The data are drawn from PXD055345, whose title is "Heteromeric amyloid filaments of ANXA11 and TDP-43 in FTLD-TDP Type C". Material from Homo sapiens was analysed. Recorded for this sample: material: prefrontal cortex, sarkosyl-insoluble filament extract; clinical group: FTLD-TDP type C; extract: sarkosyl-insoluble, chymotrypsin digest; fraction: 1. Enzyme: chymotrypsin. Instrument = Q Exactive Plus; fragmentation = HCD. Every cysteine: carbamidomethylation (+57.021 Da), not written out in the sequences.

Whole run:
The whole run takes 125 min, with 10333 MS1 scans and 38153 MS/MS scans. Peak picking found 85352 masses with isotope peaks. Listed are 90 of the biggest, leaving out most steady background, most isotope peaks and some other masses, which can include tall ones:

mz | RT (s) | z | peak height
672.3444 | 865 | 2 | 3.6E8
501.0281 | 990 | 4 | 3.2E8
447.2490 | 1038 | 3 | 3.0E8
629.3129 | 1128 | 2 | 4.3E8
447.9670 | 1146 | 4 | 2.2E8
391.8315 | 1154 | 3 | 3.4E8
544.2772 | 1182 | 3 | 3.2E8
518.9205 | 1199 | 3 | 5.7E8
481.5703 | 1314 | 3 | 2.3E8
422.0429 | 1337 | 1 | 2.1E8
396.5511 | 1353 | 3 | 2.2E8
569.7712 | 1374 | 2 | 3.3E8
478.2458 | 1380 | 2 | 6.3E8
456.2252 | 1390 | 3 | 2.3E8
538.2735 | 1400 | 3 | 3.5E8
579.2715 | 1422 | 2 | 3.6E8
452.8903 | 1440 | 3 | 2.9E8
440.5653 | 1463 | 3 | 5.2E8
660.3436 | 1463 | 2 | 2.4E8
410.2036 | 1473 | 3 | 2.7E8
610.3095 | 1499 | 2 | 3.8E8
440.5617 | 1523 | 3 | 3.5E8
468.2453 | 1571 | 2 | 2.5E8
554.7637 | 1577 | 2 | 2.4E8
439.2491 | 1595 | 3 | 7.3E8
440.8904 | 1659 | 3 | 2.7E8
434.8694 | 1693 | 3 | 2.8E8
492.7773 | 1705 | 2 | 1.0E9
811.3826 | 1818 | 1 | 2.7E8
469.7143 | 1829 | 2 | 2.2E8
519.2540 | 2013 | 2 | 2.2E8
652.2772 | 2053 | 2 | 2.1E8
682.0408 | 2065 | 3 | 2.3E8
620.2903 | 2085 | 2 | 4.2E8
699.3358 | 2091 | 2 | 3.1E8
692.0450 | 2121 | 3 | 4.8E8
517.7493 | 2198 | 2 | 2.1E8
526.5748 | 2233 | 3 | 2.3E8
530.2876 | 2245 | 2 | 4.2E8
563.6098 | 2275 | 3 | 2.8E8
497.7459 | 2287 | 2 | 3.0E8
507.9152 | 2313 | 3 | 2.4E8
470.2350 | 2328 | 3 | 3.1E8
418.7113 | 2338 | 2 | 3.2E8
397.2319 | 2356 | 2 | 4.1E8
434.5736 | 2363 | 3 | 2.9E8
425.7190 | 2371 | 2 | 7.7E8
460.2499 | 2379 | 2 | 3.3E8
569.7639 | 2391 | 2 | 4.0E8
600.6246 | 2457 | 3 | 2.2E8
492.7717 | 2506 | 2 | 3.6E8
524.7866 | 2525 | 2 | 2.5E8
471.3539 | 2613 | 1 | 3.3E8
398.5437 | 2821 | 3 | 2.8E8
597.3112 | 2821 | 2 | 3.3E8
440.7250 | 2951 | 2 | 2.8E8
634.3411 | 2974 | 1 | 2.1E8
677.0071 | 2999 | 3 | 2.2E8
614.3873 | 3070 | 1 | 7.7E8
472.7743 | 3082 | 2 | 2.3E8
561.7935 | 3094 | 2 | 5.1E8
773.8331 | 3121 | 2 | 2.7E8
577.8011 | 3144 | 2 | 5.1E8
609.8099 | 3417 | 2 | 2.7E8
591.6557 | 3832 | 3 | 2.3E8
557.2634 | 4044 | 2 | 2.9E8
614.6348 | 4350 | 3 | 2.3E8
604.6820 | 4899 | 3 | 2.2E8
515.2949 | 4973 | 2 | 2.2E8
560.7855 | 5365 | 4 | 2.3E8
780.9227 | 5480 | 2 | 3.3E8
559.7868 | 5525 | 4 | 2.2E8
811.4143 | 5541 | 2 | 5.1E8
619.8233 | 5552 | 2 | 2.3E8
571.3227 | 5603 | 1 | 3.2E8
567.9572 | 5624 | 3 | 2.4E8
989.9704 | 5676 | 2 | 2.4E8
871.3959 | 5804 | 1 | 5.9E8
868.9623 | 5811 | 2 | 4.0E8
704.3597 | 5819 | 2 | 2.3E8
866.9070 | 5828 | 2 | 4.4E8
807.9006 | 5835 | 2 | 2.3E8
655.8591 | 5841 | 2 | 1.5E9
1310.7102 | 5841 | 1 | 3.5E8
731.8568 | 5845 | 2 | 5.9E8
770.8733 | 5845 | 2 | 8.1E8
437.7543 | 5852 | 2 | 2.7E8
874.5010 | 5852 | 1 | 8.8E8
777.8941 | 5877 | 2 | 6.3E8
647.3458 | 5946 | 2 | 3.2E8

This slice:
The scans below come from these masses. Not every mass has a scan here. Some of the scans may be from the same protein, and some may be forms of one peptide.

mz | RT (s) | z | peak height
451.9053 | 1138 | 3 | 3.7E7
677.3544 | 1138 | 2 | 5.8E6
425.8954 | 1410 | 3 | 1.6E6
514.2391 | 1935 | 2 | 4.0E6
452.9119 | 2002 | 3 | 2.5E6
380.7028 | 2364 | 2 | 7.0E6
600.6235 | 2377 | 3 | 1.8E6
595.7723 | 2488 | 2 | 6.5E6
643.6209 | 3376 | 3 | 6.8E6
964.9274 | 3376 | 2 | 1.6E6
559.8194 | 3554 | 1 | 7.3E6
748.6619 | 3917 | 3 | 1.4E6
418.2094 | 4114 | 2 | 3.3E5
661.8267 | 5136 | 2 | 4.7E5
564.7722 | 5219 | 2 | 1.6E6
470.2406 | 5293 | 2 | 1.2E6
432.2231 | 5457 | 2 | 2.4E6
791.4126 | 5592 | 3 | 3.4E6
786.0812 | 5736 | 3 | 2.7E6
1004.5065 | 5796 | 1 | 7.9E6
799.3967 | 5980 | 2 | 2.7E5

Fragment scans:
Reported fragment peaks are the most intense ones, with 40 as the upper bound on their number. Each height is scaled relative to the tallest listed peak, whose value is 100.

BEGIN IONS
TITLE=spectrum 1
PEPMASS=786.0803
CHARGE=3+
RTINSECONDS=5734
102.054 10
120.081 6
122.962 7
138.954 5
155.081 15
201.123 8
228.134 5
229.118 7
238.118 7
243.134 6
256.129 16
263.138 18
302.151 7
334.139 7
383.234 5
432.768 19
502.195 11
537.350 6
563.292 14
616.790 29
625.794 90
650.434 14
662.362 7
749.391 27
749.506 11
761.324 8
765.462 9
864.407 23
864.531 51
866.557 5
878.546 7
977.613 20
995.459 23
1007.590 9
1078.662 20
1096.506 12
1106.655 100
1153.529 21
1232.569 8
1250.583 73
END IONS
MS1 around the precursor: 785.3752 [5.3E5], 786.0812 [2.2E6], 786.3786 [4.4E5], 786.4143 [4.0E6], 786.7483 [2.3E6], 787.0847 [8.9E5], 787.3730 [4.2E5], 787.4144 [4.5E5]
Identified fragments:
mz,ion
263.138,y2 +PF
563.292,y5 +RSG
662.362,y6 +V
749.391,y7 +S
995.459,y9 +MD
1096.506,y10 +T
1153.529,y11 +G
1250.583,y12 +P
625.794,y12(2+)
537.350,b5
650.434,b6 +L
749.506,b7 +V
864.531,b8 +D
432.768,b8(2+)
977.613,b9 +L
1106.655,b10 +E
302.151,y3-18
1232.569,y12-18
616.790,y12-18(2+)
1078.662,a10
155.081,internal PG
201.123,internal DL-28
229.118,internal DL
238.118,internal PGT-18
243.134,internal LE
256.129,internal PGT
502.195,internal PGTMD
102.054,imm(E)
120.081,imm(F)
Peptide: VPRAILVDLEPGTMDSVRSGPF, very strong, 99%
Source protein: Tubulin beta-2B chain (TUBB2B, Q9BVA1) (or a close relative)

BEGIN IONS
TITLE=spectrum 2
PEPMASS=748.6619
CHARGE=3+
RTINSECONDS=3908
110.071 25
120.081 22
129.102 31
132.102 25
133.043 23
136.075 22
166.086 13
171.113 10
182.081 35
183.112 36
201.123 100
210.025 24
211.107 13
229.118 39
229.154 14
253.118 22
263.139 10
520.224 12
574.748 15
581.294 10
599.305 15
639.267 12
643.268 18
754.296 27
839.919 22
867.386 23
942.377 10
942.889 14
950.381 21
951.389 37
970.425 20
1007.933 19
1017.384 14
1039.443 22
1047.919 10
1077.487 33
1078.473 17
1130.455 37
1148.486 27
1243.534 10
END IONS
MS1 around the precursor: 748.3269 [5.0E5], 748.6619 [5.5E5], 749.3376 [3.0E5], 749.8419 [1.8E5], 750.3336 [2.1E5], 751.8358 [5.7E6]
Identified fragments:
mz,ion
132.102,y1 +L
643.268,y6
950.381,y9 +GSY
1148.486,y11 +PT
574.748,y11(2+)
951.389,y18(2+)
1007.933,y19(2+) +I
229.118,b2 +EV
867.386,b8
942.377,y18-18(2+)
211.107,b2-18
1077.487,b10-18
201.123,a2
171.113,internal GI
110.071,imm(H)
136.075,imm(Y)
Peptide: EVISDEHGIDPTGSYHGDSDL at M+1, strong, 90%
Source protein: Tubulin beta-2B chain (TUBB2B, Q9BVA1) (or a close relative)

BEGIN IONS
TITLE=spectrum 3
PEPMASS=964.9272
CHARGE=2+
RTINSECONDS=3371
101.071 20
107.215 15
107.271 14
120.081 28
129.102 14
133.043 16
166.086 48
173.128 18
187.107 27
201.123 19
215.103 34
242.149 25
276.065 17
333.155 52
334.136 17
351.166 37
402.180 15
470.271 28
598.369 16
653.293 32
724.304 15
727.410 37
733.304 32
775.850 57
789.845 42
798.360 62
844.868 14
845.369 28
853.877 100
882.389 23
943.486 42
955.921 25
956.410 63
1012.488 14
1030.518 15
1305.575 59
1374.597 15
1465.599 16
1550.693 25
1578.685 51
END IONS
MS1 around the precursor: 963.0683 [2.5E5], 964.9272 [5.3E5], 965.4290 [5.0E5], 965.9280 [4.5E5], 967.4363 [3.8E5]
Identified fragments:
mz,ion
166.086,y1 +F
351.166,y3 +QG
215.103,b2 +DV
470.271,b4 +VR
598.369,b5 +K
727.410,b6 +E
943.486,b8 +SE
1030.518,b9 +S
1305.575,b11 +CD
653.293,b11(2+)
1465.599,b12 +C
733.304,b12(2+)
1578.685,b13 +L
789.845,b13(2+)
853.877,b14(2+) +Q
882.389,b15(2+) +G
333.155,y3-18
334.136,y3-17
724.304,b12-18(2+)
844.868,b14-18(2+)
845.369,b14-17(2+)
187.107,a2
1550.693,a13
955.921,precursor-18(2+)
956.410,precursor-17(2+)
242.149,internal LQ
276.065,internal CD
402.180,internal CLQ
101.071,imm(Q)
120.081,imm(F)
133.043,imm(C(cam))
Peptide: DVVRKESESCDCLQGF, very strong, 99%
Source protein: Tubulin beta-2B chain (TUBB2B, Q9BVA1) (or a close relative)

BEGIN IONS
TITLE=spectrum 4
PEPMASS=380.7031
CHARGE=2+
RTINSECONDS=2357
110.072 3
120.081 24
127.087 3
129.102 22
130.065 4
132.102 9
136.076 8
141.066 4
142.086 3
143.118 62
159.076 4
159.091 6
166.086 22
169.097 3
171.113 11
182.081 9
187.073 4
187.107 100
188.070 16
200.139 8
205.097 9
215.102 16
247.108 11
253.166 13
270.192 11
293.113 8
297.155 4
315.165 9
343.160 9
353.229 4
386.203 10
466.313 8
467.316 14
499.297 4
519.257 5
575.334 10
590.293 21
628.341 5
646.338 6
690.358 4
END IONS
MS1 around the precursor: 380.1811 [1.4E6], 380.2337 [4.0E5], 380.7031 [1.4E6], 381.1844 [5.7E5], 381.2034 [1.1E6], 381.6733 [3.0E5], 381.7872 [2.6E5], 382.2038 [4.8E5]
Identified fragments:
mz,ion
205.097,y1 +W
519.257,y4 +KDA
590.293,y5 +A
171.113,b2 +GL
143.118,a2
315.165,internal AKD
386.203,internal AKDA
159.091,imm(W)
Peptide: GLAKDAW, strong, 95%
Source protein: Tyrosine-protein kinase Yes (YES1, P07947) (or a close relative)

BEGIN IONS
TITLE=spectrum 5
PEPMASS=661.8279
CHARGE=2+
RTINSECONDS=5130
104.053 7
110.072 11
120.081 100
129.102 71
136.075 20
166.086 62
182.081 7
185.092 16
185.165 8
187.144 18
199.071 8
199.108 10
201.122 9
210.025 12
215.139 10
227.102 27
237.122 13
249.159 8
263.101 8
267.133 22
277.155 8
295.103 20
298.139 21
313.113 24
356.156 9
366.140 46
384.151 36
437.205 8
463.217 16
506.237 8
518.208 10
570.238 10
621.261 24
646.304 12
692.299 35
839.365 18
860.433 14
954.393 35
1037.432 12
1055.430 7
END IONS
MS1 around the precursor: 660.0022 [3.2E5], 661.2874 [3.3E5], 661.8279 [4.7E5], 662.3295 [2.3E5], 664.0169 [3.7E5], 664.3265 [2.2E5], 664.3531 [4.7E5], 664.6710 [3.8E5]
Identified fragments:
mz,ion
166.086,y1 +F
237.122,y2 +A
463.217,y4 +PE
215.139,b2 +TL
860.433,b8
187.144,a2
298.139,internal PEA
518.208,internal PGTMM
104.053,imm(M)
120.081,imm(F)
Peptide: TLKPGTMMPEAF, moderate, 80% / other, very weak, 20%
Source protein: Tyrosine-protein kinase Yes (YES1, P07947), if the peptide is right

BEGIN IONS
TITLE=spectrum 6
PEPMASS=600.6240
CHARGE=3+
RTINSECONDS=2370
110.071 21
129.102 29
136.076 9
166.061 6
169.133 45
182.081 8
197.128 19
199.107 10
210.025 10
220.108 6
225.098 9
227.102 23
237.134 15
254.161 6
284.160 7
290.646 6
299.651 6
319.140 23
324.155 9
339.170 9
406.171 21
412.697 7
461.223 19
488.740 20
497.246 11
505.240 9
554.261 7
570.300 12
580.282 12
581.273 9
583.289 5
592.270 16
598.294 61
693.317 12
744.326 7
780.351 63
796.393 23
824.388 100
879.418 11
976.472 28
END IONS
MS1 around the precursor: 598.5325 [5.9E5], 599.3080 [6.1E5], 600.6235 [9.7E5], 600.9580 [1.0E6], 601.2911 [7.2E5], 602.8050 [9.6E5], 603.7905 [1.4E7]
Identified fragments:
mz,ion
182.081,y1 +Y
319.140,y2 +H
406.171,y3 +S
505.240,y4 +V
592.270,y5 +S
693.317,y6 +T
780.351,y7 +S
879.418,y8 +V
976.472,y9 +P
488.740,y9(2+)
254.161,b2 +RP
497.246,b4 +EN
598.294,b5 +T
299.651,b5(2+)
824.388,b7 +PE
412.697,b7(2+)
461.223,b8(2+) +P
237.134,b2-17
580.282,b5-18
581.273,b5-17
290.646,b5-18(2+)
339.170,b6-18(2+)
570.300,a5
796.393,a7
169.133,internal PV-28
197.128,internal PV
199.107,internal TP
225.098,internal SH
227.102,internal PE
284.160,internal PVS
324.155,internal PEP
110.071,imm(H)
136.076,imm(Y)
Peptide: RPENTPEPVSTSVSHY, very strong, 99%
Source protein: Tyrosine-protein kinase Yes (YES1, P07947)

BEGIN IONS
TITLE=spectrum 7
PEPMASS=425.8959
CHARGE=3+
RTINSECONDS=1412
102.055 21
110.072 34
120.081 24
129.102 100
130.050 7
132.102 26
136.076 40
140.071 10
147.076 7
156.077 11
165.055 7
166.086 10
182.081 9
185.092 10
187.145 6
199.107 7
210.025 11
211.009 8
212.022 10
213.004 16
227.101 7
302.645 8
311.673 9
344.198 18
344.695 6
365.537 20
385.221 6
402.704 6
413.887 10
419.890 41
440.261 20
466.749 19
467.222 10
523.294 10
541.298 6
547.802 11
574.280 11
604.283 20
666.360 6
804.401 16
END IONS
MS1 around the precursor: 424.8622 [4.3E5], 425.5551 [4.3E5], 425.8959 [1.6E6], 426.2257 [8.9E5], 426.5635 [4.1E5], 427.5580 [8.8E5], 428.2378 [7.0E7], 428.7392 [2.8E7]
Identified fragments:
mz,ion
182.081,y1 +Y
467.222,y3 +RE
604.283,y4 +H
302.645,y4(2+)
804.401,y6 +SL
402.704,y6(2+)
466.749,y7(2+) +K
523.294,y8(2+) +L
547.802,b9(2+)
541.298,b5-18
102.055,a1
419.890,precursor-18(3+)
110.072,imm(H)
136.076,imm(Y)
Peptide: ETLKSLHREY, very strong, 99%
Source protein: Mitochondrial coenzyme A transporter SLC25A42 (SLC25A42, Q86VD7)

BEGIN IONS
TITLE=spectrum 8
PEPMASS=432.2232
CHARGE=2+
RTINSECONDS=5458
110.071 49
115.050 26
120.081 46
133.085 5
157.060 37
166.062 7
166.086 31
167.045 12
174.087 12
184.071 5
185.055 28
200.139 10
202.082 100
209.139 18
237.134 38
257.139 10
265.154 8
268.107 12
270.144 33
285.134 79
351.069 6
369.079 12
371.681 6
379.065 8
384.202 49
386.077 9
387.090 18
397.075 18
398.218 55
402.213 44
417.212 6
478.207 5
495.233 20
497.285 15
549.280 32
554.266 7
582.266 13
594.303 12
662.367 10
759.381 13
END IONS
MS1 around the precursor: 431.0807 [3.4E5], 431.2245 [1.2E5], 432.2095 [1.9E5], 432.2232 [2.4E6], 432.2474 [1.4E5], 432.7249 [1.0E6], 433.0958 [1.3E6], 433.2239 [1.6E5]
Identified fragments:
mz,ion
166.086,y1 +F
265.154,y2 +V
402.213,y3 +H
549.280,y4 +F
662.367,y5 +I
202.082,b2 +SN
384.202,y3-18
759.381,y6-17
184.071,b2-18
185.055,b2-17
582.266,b5-17
174.087,a2
209.139,internal HV-28
237.134,internal HV
257.139,internal FH-28
285.134,internal FH
398.218,internal IFH
497.285,internal IFHV
110.071,imm(H)
120.081,imm(F)
Peptide: SNIFHVF, very strong, 99%
Source protein: Mitochondrial coenzyme A transporter SLC25A42 (SLC25A42, Q86VD7)

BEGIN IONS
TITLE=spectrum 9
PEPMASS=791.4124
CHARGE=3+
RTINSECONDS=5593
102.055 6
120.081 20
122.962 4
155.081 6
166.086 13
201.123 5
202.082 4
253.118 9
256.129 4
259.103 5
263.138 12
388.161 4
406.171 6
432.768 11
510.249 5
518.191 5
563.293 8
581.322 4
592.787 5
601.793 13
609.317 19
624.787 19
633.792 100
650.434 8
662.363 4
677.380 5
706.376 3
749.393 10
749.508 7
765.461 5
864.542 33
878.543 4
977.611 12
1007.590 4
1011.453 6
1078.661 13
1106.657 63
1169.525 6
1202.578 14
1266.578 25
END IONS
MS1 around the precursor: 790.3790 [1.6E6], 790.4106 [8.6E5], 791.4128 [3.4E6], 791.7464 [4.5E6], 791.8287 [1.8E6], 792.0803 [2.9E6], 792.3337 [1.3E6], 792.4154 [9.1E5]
Compared with scan 1, the neutral mass is about 16.00 Da heavier. Shared peaks include that scan's b7, b8(2+), b9, b10, y2, y5, y6 and y7. Shifted by that mass, divided by the ion's charge: that scan's y9 to 1011.453, y11 to 1169.525, y12 to 1266.578, y12(2+) to 633.792.
Identified fragments:
mz,ion
166.086,y1 +F
263.138,y2 +P
563.293,y5 +RSG
662.363,y6 +V
749.393,y7 +S
1011.453,y9 +M(+15.99)D
1169.525,y11 +GT
1266.578,y12 +P
633.792,y12(2+)
650.434,b6
749.508,b7 +V
432.768,b8(2+) +D
977.611,b9 +L
1106.657,b10 +E
1202.578,y12-64
601.793,y12-64(2+)
624.787,y12-18(2+)
1078.661,a10
155.081,internal PG
256.129,internal PGT
518.191,internal PGTM(+15.99)D
102.055,imm(E)
120.081,imm(F)
Peptide: VPRAILVDLEPGTM(+15.99)DSVRSGPF, very strong, 99%
Source protein: Tubulin beta-2B chain (TUBB2B, Q9BVA1) (or a close relative)

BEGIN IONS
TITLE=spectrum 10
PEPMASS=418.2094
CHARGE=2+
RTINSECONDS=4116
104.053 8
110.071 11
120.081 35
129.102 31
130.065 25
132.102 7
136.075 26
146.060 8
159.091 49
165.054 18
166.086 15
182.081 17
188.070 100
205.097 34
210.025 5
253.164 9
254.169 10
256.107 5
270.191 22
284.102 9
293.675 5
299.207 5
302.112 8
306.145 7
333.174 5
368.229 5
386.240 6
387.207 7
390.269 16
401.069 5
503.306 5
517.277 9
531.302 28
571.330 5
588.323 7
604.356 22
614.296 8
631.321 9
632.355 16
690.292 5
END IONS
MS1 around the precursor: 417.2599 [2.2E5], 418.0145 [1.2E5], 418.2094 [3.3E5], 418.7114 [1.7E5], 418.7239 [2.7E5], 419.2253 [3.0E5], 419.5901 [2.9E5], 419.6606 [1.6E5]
Identified fragments:
mz,ion
205.097,y1 +W
299.207,b3 +KGL
386.240,b4 +S
517.277,b5 +M
631.321,b6 +N
302.112,y2-17
690.292,y6-17
368.229,b4-18
614.296,b6-17
104.053,imm(M)
159.091,imm(W)
Peptide: KGLSMNW, very strong, 99%
Source protein: Mitochondrial coenzyme A transporter SLC25A42 (SLC25A42, Q86VD7)

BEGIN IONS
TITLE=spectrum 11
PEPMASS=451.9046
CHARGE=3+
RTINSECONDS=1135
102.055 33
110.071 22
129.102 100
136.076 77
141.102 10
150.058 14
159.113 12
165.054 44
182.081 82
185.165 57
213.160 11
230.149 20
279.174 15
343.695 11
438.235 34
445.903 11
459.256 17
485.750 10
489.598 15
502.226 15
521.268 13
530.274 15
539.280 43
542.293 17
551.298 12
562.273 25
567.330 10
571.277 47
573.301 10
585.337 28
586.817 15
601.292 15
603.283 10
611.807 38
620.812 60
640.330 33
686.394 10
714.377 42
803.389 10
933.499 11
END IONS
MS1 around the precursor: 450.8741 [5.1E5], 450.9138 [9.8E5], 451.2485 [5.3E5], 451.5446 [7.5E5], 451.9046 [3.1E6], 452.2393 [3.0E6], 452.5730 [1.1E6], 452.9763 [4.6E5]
Identified fragments:
mz,ion
182.081,y1 +Y
438.235,y4 +KGA
539.280,y5 +T
640.330,y6 +T
571.277,y10(2+)
620.812,y11(2+) +V
213.160,b2 +LV
585.337,b5 +RES
714.377,b6 +E
551.298,b10(2+)
586.817,b11(2+) +A
521.268,y5-18
562.273,y10-18(2+)
611.807,y11-18(2+)
567.330,b5-18
542.293,b10-18(2+)
185.165,a2
445.903,precursor-18(3+)
230.149,internal TK
502.226,internal RESE
102.055,imm(E)
136.076,imm(Y)
Peptide: LVRESETTKGAY, very strong, 99%
Source protein: Tyrosine-protein kinase Yes (YES1, P07947) (or a close relative)

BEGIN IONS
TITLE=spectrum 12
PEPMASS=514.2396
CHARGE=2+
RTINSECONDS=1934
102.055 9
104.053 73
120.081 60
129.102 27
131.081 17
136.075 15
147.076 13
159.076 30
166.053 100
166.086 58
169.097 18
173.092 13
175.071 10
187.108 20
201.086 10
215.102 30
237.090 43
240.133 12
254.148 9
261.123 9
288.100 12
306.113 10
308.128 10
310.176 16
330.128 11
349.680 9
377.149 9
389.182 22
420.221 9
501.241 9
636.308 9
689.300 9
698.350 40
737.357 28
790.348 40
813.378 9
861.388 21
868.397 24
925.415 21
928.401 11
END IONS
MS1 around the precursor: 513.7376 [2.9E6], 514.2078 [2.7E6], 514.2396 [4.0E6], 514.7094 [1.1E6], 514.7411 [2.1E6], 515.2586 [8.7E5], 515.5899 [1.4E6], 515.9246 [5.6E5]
Identified fragments:
mz,ion
310.176,y2 +KY
698.350,y5 +PYQ
349.680,y5(2+)
813.378,y6 +D
928.401,y7 +D
215.102,b2 +VD
330.128,b3 +D
420.221,y3-18
187.108,a2
136.075,imm(Y)
Peptide: VDDPYQKY, very strong, 99%
Source protein: Large ribosomal subunit protein bL35m (MRPL35, Q9NZE8)

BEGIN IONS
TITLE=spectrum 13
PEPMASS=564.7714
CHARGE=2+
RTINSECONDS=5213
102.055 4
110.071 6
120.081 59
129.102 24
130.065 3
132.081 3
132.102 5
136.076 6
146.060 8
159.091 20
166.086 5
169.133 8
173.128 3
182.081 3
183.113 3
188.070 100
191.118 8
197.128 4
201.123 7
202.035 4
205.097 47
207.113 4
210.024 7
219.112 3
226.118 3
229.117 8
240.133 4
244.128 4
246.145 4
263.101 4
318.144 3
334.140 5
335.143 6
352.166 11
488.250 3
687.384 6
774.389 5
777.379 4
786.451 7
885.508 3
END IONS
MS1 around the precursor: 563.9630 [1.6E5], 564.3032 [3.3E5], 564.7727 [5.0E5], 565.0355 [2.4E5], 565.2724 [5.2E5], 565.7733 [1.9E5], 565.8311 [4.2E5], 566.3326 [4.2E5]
Identified fragments:
mz,ion
205.097,y1 +W
352.166,y2 +F
229.117,b2 +LD
488.250,b4 +KM
777.379,b7 +TTS
201.123,a2
334.140,internal MTT
120.081,imm(F)
159.091,imm(W)
Peptide: LDKMTTSFW, very strong, 99%
Source protein: Large ribosomal subunit protein bL35m (MRPL35, Q9NZE8)

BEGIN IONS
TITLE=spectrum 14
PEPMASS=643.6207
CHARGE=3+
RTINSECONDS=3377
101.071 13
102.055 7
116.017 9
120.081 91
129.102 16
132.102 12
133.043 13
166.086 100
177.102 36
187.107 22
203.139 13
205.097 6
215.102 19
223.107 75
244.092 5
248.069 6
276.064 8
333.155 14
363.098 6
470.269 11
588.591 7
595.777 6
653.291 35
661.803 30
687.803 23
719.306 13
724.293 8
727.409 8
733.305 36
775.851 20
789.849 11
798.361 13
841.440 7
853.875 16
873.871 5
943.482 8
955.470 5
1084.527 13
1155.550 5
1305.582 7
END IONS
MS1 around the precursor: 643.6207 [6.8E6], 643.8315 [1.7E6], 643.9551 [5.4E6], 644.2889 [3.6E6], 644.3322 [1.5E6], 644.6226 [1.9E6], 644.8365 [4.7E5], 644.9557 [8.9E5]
Same neutral mass as scan 3, at another charge and at about the same time. The peaks in common include scan 3's b6, b8, b11, b11(2+), b12(2+), b13(2+), b14(2+) and y1.
Identified fragments:
mz,ion
166.086,y1 +F
223.107,y2 +G
215.102,b2 +DV
470.269,b4 +VR
727.409,b6 +KE
943.482,b8 +SE
595.777,b10(2+) +SC
1305.582,b11 +D
653.291,b11(2+)
733.305,b12(2+) +C
789.849,b13(2+) +L
853.875,b14(2+) +Q
205.097,y2-18
333.155,y3-18
724.293,b12-18(2+)
873.871,b15-17(2+)
187.107,a2
248.069,internal SC
276.064,internal CD
363.098,internal SCD
101.071,imm(Q)
102.055,imm(E)
120.081,imm(F)
133.043,imm(C(cam))
Peptide: DVVRKESESCDCLQGF, very strong, 99%
Source protein: Tubulin beta-2B chain (TUBB2B, Q9BVA1) (or a close relative)

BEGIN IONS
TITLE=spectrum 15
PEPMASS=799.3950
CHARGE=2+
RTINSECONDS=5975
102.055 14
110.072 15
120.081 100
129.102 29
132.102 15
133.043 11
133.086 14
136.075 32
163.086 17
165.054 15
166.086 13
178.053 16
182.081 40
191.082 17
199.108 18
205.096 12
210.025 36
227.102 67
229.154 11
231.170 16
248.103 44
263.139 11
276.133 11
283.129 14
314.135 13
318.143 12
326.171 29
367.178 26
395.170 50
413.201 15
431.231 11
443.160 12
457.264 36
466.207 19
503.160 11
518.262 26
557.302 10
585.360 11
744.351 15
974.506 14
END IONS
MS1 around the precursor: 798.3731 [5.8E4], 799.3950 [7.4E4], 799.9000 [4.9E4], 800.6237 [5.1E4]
Identified fragments: no assignments
Peptide: not identified

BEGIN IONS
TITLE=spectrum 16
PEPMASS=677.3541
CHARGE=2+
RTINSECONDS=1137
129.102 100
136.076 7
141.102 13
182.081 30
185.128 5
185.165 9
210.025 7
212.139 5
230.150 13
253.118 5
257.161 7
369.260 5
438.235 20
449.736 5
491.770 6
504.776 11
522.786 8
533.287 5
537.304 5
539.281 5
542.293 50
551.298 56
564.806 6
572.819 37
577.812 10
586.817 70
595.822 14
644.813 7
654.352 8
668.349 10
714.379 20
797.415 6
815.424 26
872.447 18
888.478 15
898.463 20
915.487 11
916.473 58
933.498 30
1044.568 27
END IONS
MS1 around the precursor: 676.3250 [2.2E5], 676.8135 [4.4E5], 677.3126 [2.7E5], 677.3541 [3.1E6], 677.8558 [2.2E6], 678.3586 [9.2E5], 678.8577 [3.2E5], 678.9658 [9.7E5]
Same neutral mass as scan 11, at another charge and at about the same time. Shared peaks include that scan's b6, b10(2+), b11(2+), y1, y4 and y5.
Identified fragments:
mz,ion
182.081,y1 +Y
253.118,y2 +A
438.235,y4 +KG
539.281,y5 +T
369.260,b3 +LVR
714.379,b6 +ESE
815.424,b7 +T
916.473,b8 +T
1044.568,b9 +K
522.786,b9(2+)
551.298,b10(2+) +G
586.817,b11(2+) +A
797.415,b7-18
898.463,b8-18
449.736,b8-18(2+)
542.293,b10-18(2+)
577.812,b11-18(2+)
185.165,a2
888.478,a8
668.349,precursor-18(2+)
212.139,internal TK-18
230.150,internal TK
257.161,internal KGA
136.076,imm(Y)
Peptide: LVRESETTKGAY, very strong, 99%
Source protein: Tyrosine-protein kinase Yes (YES1, P07947) (or a close relative)

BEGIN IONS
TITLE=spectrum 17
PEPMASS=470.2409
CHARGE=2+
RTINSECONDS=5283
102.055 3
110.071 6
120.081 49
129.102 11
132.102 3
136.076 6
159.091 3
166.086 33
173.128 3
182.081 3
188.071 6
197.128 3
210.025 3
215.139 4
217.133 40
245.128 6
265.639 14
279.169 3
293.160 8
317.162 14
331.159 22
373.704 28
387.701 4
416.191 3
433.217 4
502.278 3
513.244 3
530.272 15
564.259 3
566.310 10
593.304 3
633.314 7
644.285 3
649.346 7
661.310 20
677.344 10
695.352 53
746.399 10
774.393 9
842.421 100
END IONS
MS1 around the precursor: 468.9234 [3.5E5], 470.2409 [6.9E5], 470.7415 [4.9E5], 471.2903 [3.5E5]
Identified fragments:
mz,ion
166.086,y1 +F
279.169,y2 +I
566.310,y4 +RM
695.352,y5 +E
842.421,y6 +F
245.128,b2 +PF
530.272,b4 +ER
265.639,b4(2+)
661.310,b5 +M
331.159,b5(2+)
774.393,b6 +I
387.701,b6(2+)
677.344,y5-18
513.244,b4-17
644.285,b5-17
217.133,a2
502.278,a4
633.314,a5
746.399,a6
433.217,internal FER
564.259,internal FERM
102.055,imm(E)
120.081,imm(F)
Peptide: PFERMIF, very strong, 99%
Source protein: Mitochondrial coenzyme A transporter SLC25A42 (SLC25A42, Q86VD7)

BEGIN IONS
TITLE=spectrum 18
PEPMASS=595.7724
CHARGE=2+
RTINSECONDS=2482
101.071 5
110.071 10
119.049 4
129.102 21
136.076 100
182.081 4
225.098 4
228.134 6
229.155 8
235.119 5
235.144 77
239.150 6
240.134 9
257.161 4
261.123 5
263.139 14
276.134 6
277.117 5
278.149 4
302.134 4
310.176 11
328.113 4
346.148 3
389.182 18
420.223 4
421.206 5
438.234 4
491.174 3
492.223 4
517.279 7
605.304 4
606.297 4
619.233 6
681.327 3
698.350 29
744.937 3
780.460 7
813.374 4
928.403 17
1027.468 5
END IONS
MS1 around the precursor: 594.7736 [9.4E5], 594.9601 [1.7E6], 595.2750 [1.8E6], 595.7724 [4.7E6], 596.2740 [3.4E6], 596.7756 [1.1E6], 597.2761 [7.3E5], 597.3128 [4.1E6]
Against scan 12, this peptide measures about 163.07 Da heavier. The peaks in common include that scan's y2, y5, y6 and y7.
Identified fragments:
mz,ion
182.081,y1 +Y
310.176,y2 +K
438.234,y3 +Q
698.350,y5 +PY
813.374,y6 +D
928.403,y7 +D
1027.468,y8 +V
263.139,b2 +YV
420.223,y3-18
421.206,y3-17
681.327,y5-17
235.144,a2
257.161,internal QK
261.123,internal PY
328.113,internal DDP
389.182,internal PYQ
491.174,internal DDPY
517.279,internal PYQK
101.071,imm(Q)
136.076,imm(Y)
Peptide: YVDDPYQKY, very strong, 99%
Source protein: Large ribosomal subunit protein bL35m (MRPL35, Q9NZE8)

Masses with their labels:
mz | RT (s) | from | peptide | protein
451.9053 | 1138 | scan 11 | LVRESETTKGAY | YES1 (or a close relative)
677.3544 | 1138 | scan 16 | LVRESETTKGAY | YES1 (or a close relative)
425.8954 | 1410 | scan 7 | ETLKSLHREY | SLC25A42
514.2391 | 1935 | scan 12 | VDDPYQKY | MRPL35
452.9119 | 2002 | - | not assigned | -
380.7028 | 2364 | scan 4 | GLAKDAW | YES1 (or a close relative)
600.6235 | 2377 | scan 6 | RPENTPEPVSTSVSHY | YES1
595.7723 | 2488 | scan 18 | YVDDPYQKY | MRPL35
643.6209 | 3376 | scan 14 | DVVRKESESCDCLQGF | TUBB2B (or a close relative)
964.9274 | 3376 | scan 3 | DVVRKESESCDCLQGF | TUBB2B (or a close relative)
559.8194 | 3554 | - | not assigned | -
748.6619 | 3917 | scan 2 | EVISDEHGIDPTGSYHGDSDL at M+1 | TUBB2B (or a close relative)
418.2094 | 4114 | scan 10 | KGLSMNW | SLC25A42
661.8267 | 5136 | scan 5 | TLKPGTMMPEAF (uncertain) | YES1, if the peptide is right
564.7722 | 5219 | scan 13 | LDKMTTSFW | MRPL35
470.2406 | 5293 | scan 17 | PFERMIF | SLC25A42
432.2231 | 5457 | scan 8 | SNIFHVF | SLC25A42
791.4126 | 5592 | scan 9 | VPRAILVDLEPGTM(+15.99)DSVRSGPF | TUBB2B (or a close relative)
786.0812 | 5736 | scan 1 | VPRAILVDLEPGTMDSVRSGPF | TUBB2B (or a close relative)
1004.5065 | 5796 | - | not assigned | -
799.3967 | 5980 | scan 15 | not assigned | -

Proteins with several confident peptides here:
- Scans 1, 2, 3, 9 and 14: 3 peptides of Tubulin beta-2B chain (TUBB2B, Q9BVA1). These scans cover residues 22-42, 60-81 and 118-133 of its 445 residues. Each could also come from a close relative.
- Scans 4, 6, 11 and 16: 3 peptides of Tyrosine-protein kinase Yes (YES1, P07947). These scans cover residues 17-32, 183-194 and 264-270 of its 543 residues. 2 of the peptides could also come from a close relative. Scan 5 may belong here too.
- Scans 7, 8, 10 and 17: 4 peptides of Mitochondrial coenzyme A transporter SLC25A42 (SLC25A42, Q86VD7). These scans cover residues 168-174, 209-218, 226-232 and 286-292 of its 318 residues.
- Scans 12, 13 and 18: 3 peptides of Large ribosomal subunit protein bL35m (MRPL35, Q9NZE8). These scans cover residues 158-166 and 172-180 of its 188 residues.